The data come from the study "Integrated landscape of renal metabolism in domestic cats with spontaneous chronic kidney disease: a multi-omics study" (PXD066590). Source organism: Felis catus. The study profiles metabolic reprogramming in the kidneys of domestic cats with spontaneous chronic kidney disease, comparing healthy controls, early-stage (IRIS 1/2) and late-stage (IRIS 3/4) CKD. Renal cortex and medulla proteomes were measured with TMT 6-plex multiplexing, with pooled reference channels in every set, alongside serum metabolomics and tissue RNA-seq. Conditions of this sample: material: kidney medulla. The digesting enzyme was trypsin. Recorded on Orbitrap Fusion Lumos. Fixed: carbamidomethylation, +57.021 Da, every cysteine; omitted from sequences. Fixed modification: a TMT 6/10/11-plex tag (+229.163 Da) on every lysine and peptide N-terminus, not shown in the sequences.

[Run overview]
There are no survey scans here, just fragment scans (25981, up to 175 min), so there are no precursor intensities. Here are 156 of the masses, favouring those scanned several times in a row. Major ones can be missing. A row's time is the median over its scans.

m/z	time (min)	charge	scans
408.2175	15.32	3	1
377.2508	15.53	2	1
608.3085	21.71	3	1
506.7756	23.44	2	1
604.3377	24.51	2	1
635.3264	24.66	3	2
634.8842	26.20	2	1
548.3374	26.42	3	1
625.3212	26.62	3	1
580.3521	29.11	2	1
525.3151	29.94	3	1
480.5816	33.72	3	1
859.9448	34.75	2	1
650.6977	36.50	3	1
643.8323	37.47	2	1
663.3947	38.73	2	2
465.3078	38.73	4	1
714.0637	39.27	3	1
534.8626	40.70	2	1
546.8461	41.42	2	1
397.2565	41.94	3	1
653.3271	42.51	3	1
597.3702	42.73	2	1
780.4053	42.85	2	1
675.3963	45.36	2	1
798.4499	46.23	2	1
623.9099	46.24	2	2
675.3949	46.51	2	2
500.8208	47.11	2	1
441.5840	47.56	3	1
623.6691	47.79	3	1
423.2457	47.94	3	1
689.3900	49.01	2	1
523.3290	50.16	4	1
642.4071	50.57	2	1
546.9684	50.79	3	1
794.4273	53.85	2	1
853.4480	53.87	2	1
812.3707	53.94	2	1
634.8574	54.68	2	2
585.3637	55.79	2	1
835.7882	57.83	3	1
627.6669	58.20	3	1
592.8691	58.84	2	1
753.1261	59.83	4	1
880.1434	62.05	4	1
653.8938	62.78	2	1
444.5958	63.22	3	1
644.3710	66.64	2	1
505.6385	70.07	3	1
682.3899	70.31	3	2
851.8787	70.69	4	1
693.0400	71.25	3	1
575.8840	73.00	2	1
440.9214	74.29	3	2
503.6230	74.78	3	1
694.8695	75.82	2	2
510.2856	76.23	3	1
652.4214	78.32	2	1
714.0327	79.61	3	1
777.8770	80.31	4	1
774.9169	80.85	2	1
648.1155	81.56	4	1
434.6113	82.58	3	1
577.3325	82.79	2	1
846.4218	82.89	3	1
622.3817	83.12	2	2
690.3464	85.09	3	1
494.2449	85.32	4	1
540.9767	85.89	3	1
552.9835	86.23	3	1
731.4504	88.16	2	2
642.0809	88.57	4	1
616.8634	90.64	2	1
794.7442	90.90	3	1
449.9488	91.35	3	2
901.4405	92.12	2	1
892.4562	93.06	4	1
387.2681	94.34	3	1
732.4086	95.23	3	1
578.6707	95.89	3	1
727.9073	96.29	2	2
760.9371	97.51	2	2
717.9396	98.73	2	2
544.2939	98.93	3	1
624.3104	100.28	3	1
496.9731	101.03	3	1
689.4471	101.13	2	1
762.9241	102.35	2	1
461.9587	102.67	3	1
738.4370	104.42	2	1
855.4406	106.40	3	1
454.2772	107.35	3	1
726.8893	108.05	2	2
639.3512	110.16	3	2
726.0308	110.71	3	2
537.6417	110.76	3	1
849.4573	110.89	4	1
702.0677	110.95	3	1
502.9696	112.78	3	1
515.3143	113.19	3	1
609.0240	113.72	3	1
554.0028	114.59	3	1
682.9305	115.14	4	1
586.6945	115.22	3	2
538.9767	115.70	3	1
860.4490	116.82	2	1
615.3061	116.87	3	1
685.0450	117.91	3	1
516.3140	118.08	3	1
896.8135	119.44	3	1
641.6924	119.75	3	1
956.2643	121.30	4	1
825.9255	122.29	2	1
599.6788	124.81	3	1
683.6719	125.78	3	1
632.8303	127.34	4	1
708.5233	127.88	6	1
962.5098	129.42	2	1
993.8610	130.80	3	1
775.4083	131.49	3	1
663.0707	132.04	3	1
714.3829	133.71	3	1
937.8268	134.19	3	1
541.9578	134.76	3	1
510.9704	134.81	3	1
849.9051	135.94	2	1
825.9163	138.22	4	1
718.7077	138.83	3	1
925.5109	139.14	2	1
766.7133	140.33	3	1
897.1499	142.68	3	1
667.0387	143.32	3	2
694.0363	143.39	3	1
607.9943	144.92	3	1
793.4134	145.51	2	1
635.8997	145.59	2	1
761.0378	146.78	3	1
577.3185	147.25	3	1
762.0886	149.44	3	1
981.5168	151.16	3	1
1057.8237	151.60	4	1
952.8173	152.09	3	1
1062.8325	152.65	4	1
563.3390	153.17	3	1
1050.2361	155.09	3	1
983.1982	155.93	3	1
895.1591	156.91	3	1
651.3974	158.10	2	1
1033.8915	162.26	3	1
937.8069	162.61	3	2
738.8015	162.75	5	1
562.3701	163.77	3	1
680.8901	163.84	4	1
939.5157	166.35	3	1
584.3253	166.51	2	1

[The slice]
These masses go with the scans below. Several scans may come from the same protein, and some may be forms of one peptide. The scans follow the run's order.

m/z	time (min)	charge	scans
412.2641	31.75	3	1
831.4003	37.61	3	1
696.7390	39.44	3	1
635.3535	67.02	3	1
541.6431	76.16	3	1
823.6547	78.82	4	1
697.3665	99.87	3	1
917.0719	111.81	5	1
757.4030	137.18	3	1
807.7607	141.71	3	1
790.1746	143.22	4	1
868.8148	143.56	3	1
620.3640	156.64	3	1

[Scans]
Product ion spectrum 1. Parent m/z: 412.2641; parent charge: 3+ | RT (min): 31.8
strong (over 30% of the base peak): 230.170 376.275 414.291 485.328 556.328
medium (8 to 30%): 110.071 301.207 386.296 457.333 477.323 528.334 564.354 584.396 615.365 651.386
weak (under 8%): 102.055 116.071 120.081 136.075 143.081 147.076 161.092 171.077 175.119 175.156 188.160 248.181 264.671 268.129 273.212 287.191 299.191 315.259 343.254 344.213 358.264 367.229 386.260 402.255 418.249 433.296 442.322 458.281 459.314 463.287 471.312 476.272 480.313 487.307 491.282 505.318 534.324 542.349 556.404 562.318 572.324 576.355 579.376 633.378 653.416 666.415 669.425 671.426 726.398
Possible sequences:
#1 ALAVSSTK 99%
Protein: 3-oxoacyl-[acyl-carrier-protein] synthase, mitochondrial (OXSM, A0ABI7X152)
Annotated peaks:
230.17  tag ion
273.21  a1+
301.21  b1+
358.26  y1-H2O+
376.28  y1+
386.30  a2+
414.29  b2+
457.33  a3+
459.31  y2-H2O+
477.32  y2+
485.33  b3+
556.40  a4+
564.35  y3+
584.40  b4+
633.38  y4-H2O+
651.39  y4+
653.42  b5-H2O+
671.43  b5+

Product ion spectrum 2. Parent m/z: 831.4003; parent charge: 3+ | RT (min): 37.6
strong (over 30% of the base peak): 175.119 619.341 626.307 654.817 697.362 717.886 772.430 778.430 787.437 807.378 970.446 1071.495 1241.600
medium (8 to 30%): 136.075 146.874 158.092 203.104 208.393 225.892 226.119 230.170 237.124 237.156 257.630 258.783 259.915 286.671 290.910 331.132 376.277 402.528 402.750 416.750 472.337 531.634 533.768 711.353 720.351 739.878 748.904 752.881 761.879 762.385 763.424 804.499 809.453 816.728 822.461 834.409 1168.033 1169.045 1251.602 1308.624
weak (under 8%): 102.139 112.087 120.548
Possible sequences:
#1 SRYPVCGSDGITYSSGCQLR 90%
Protein: Insulin like growth factor binding protein 7 (IGFBP7, A0ABI7VZ35)
Annotated peaks:
112.09  imm(R-NH3)
136.08  imm(Y)
158.09  y1-NH3+
175.12  y1+
230.17  tag ion
237.16  b2++
416.75  b5++
619.34  b3-NH3+
626.31  b9++
654.82  b10++
711.35  b11++
720.35  y6+
752.88  b12-H2O++
761.88  b12++
762.39  b12++ isotope
807.38  y7+
834.41  b13-H2O++
970.45  y8+
1071.50  y9+
1241.60  y11+
1251.60  b9+
1308.62  b10+

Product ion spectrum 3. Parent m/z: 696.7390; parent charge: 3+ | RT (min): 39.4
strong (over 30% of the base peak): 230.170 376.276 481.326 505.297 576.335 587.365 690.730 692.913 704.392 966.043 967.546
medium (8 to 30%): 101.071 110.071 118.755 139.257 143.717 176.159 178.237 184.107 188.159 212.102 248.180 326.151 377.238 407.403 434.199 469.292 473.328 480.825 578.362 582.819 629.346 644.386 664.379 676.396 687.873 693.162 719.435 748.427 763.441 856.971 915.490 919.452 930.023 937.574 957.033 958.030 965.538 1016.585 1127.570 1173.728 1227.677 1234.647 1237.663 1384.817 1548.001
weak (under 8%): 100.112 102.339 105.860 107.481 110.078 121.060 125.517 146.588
Possible sequences:
#1 FQAQPNPDEVKK 99%
Protein: Nudix hydrolase domain-containing protein (NUDT7, A0ABI7WP96)
Annotated peaks:
101.07  imm(Q)
230.17  tag ion
376.28  y1+
377.24  b1+
481.33  y4++
505.30  b2+
576.34  b3+
578.36  y6-H2O++
587.37  y6++
644.39  y7++
676.40  a4+
690.73  precursor-H2O+++
692.91  y8++
704.39  b4+
748.43  y9-NH3++
856.97  b11++
915.49  b6+
1127.57  b8+
1173.73  y6+
1384.82  y8+

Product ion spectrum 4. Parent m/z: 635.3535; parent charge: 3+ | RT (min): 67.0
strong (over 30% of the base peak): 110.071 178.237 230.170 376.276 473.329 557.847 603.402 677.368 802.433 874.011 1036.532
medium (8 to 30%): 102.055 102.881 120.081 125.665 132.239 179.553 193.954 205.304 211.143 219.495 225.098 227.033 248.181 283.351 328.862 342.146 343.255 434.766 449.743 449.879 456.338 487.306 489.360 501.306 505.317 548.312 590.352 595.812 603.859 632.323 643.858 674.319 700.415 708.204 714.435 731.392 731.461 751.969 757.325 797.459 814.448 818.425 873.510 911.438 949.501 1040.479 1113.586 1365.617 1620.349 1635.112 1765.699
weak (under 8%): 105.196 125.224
Possible sequences:
#1 LECVAFSHQNLK 99%
Protein: Fibronectin type-III domain-containing protein (FNDC3A, A0ABI7Z4H6)
Annotated peaks:
102.06  imm(E)
110.07  imm(H)
120.08  imm(F)
230.17  tag ion
343.26  b1+
376.28  y1+
434.77  y5++
489.36  y2+
603.40  y3+
632.32  b3+
714.44  y4-NH3+
731.39  b4+
731.46  y4+
802.43  b5+
949.50  b6+
1036.53  b7+

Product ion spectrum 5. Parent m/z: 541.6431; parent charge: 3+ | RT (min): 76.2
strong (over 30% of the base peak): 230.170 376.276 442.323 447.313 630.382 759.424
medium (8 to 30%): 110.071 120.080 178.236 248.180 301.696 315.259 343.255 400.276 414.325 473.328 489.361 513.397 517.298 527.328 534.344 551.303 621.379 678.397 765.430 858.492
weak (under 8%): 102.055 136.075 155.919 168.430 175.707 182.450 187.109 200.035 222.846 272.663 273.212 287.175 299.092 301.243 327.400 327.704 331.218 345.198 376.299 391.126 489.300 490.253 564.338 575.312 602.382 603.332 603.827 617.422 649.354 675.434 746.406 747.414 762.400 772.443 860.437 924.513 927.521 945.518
Possible sequences:
#1 TWIEVSGSSAK 99%
Protein: Translocon Sec61/SecY plug domain-containing protein (SEC61A1, A0ABI7WS95)
Annotated peaks:
102.06  imm(E)
187.11  internal VS
230.17  tag ion
331.22  b1+
376.28  y1+
447.31  y2+
489.30  a2+
517.30  b2+
534.34  y3+
602.38  a3+
621.38  y4+
630.38  b3+
678.40  y5+
747.41  y6-H2O+
759.42  b4+
765.43  y6+
858.49  b5+
927.52  b6-H2O+
945.52  b6+

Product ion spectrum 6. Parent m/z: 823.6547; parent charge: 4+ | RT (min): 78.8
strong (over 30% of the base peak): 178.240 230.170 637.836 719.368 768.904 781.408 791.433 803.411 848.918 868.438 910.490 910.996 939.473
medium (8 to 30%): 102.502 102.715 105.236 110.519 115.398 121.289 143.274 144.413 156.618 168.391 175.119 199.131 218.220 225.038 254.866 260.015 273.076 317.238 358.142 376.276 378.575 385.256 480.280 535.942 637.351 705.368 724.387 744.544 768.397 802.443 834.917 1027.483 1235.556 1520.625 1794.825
Possible sequences:
#1 KQEDGEEYVCPMELGQASGSTCK via the M+1 peak 99%
Protein: SAM domain-containing protein (PPFIBP1, A0ABI7XI43)
Annotated peaks:
230.17  tag ion
358.14  internal PME
376.28  y1+
480.28  b4++
637.35  y3+
637.84  b7++
719.37  b8++
724.39  y4+
768.90  b9++
781.41  y5+
848.92  b10++
868.44  y6+
939.47  y7+
1027.48  b13++

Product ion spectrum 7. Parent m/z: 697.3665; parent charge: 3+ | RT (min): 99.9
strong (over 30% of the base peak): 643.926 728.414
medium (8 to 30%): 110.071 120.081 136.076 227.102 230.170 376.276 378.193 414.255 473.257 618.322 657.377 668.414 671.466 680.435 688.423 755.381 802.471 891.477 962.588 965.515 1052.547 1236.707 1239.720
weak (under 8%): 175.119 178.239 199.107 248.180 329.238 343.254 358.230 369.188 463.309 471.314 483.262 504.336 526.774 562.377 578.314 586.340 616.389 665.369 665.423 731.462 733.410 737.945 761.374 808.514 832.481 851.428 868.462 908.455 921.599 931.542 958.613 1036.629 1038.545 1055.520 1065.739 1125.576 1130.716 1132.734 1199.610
Possible sequences:
#1 IQADAYFSPIHSQLDR 99%
Protein: Adenylosuccinate lyase (ADSL, A0ABI8ADP7)
Annotated peaks:
110.07  imm(H)
120.08  imm(F)
136.08  imm(Y)
175.12  y1+
230.17  tag ion
343.25  b1+
369.19  y6-H2O++
378.19  y6++
471.31  b2+
483.26  y8++
526.77  y9++
618.32  y5+
657.38  b4+
728.41  b5+
755.38  y6+
851.43  y7-NH3+
868.46  y7+
891.48  b6+
965.52  y8+
1038.55  b7+
1052.55  y9+
1125.58  b8+
1199.61  y10+
Probable second peptide in the scan: YGQICGFSDTNLQK [z=3] - y1+ 376.28, y2+ 504.34, b3+ 578.31, y4+ 731.46, b6+ 908.46, b7+ 1055.52

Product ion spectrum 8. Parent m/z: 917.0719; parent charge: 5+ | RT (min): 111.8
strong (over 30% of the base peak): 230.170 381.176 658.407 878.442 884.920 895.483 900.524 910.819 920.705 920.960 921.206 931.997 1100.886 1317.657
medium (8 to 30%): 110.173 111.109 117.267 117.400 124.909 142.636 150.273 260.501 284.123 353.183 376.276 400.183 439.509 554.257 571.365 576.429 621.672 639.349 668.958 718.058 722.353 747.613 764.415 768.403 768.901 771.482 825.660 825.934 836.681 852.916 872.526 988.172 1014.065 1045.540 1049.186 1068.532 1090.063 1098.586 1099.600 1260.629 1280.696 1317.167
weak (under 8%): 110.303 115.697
Possible sequences:
#1 LLDSLEPPGEPGPSTNIPENDTVDGRDEKPAASDSSGK via the M+2 peak 60%
Protein: PB1 domain-containing protein (TFG, A0ABI7X9T2), if the peptide is right
Annotated peaks:
230.17  tag ion
284.12  internal PGE
353.18  y5-NH3++
376.28  y1+
381.18  internal EPPG
400.18  internal PSTN
554.26  internal PGPSTN
571.37  b3+
621.67  y14+++
771.48  b5+
872.53  a6+
878.44  y21+++
900.52  b6+
932.00  y14++
1049.19  y26+++
1280.70  b10+
1317.17  y21++
1317.66  y21++ isotope

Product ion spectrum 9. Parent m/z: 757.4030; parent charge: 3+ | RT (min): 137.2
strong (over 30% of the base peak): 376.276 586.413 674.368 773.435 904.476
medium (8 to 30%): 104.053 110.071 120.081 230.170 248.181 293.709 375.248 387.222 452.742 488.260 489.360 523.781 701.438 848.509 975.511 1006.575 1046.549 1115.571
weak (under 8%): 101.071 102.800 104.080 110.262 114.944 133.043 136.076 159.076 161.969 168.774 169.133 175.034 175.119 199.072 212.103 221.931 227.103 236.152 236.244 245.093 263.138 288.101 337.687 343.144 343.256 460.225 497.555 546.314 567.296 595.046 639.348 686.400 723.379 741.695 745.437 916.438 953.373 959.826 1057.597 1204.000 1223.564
Possible sequences:
#1 QSTQVMAASMSAFDPLK 99%
Protein: PB1 domain-containing protein (TFG, A0ABI7X9T2)
Annotated peaks:
101.07  imm(Q)
104.05  imm(M)
120.08  imm(F)
159.08  internal AS
230.17  tag ion
293.71  y3++
376.28  y1+
460.23  internal TQVM
489.36  y2+
546.31  b3+
586.41  y3+
639.35  y10-H2O++
674.37  b4+
701.44  y4+
745.44  a5+
773.44  b5+
848.51  y5+
904.48  b6+
975.51  b7+
1006.58  y7+
1046.55  b8+
1115.57  b9-H2O+

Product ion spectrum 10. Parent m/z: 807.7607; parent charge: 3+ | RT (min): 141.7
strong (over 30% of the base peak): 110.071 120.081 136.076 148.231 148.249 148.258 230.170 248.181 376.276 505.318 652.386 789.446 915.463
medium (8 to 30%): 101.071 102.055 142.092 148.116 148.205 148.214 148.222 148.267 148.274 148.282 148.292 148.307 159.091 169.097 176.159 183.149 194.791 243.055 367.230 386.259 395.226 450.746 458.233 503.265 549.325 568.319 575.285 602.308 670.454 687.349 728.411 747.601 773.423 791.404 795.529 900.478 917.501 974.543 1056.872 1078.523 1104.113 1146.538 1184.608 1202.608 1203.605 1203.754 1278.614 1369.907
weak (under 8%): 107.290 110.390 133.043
Possible sequences:
#1 ADSPSIDYAELLQHFEK 99%
Protein: Protein VAC14 homolog (VAC14, A0ABI7WB28)
Annotated peaks:
101.07  imm(Q)
102.06  imm(E)
110.07  imm(H)
120.08  imm(F)
136.08  imm(Y)
230.17  tag ion
376.28  y1+
395.23  y4++
450.75  y5-NH3++
503.27  b3+
505.32  y2+
652.39  y3+
687.35  b5+
789.45  y4+
900.48  y5-NH3+
915.46  b7+
917.50  y5+
1078.52  b8+
1278.61  b10+

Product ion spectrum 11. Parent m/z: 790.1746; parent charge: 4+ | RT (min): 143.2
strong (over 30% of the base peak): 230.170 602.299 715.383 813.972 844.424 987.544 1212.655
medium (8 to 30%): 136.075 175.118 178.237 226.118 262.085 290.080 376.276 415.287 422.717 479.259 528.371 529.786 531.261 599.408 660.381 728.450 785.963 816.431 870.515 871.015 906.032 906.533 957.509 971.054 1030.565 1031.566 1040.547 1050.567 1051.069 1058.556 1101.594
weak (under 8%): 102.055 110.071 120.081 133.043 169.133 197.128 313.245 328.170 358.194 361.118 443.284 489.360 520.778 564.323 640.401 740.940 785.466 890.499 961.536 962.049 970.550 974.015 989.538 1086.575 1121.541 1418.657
Possible sequences:
#1 EGDALELTCEAIGKPQPVMVTWVR 99%
Protein: Cell adhesion molecule 1 (CADM1, A0ABI7Y755)
Annotated peaks:
102.06  imm(E)
133.04  imm(C(cam))
169.13  internal PV-CO
175.12  y1+
197.13  internal PV
226.12  internal PQ
230.17  tag ion
262.09  internal TC
290.08  internal CE
328.17  internal PVM
361.12  internal CEA
415.29  internal GK
528.37  internal IGK
531.26  b3+
599.41  internal AIGK
602.30  b4+
640.40  internal GKPQ
660.38  y5+
715.38  b5+
785.47  y11++
813.97  y12++
816.43  a6+
844.42  b6+
870.52  y13++
890.50  y7+
906.03  y14++
906.53  y14++ isotope
957.51  b7+
970.55  y15++
987.54  y8+
1030.57  a8+
1031.57  a8+ isotope
1040.55  b8-H2O+
1050.57  y16++
1058.56  b8+
1212.66  y10+
1418.66  b11+

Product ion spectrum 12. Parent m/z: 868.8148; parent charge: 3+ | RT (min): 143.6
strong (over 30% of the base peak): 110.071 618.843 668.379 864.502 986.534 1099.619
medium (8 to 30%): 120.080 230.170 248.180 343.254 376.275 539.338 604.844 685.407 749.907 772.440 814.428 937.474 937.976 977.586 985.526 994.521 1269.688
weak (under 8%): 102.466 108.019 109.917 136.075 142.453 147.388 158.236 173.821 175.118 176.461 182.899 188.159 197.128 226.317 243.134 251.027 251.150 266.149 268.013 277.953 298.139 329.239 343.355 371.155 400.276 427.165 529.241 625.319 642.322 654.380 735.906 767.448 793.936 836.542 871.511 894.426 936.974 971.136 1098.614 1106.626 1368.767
Possible sequences:
#1 LGLGDSVDLHVYEIPVEYK 99%
Protein: Pyroglutamyl-peptidase I (PGPEP1, A0ABI7YPP7)
Annotated peaks:
110.07  imm(H)
136.08  imm(Y)
197.13  internal PV
230.17  tag ion
243.13  internal EI
251.15  internal LH
343.25  b1+
376.28  y1+
400.28  b2+
529.24  internal HVYE
539.34  y2+
618.84  b10++
668.38  y3+
685.41  b5+
749.91  b12++
767.45  y4+
772.44  b6+
814.43  b13++
864.50  y5+
871.51  b7+
977.59  y6+
986.53  b8+
1099.62  b9+
1106.63  y7+
1269.69  y8+
1368.77  y9+

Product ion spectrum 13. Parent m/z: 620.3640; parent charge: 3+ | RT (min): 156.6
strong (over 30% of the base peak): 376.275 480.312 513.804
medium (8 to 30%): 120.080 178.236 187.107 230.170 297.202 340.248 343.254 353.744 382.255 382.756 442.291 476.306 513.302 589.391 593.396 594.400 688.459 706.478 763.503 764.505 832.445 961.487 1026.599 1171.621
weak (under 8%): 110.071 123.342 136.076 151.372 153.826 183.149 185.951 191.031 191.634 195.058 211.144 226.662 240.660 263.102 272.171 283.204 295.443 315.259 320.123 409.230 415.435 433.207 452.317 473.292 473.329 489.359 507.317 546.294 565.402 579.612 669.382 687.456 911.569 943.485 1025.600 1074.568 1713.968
Possible sequences:
#1 VFLVPLEYFLHPR 99%
Protein: Nudix hydrolase domain-containing protein (NUDT7, A0ABI7WP96)
Annotated peaks:
110.07  imm(H)
120.08  imm(F)
136.08  imm(Y)
230.17  tag ion
272.17  y2+
409.23  y3+
476.31  b2+
589.39  b3+
669.38  y5+
688.46  b4+
832.45  y6+
943.49  y7-H2O+
961.49  y7+
1074.57  y8+
1171.62  y9+

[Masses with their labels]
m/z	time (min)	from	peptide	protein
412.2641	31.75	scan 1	ALAVSSTK	OXSM
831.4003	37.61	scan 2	SRYPVCGSDGITYSSGCQLR	IGFBP7
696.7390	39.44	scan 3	FQAQPNPDEVKK	NUDT7
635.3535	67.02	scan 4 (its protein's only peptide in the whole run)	LECVAFSHQNLK	FNDC3A (rests on one peptide)
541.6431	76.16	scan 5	TWIEVSGSSAK	SEC61A1
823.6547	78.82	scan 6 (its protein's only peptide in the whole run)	KQEDGEEYVCPMELGQASGSTCK via the M+1 peak	PPFIBP1 (rests on one peptide)
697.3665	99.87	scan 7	IQADAYFSPIHSQLDR	ADSL
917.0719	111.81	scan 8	LLDSLEPPGEPGPSTNIPENDTVDGRDEKPAASDSSGK via the M+2 peak (uncertain)	TFG, if the peptide is right
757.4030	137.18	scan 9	QSTQVMAASMSAFDPLK	TFG
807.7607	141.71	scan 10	ADSPSIDYAELLQHFEK	VAC14
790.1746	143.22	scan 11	EGDALELTCEAIGKPQPVMVTWVR	CADM1
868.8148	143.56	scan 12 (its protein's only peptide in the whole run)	LGLGDSVDLHVYEIPVEYK	PGPEP1 (rests on one peptide)
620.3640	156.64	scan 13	VFLVPLEYFLHPR	NUDT7

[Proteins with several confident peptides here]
- Scans 3 and 13: 2 peptides of Nudix hydrolase domain-containing protein (NUDT7, A0ABI7WP96). These scans cover residues 132-156 of its 238 residues.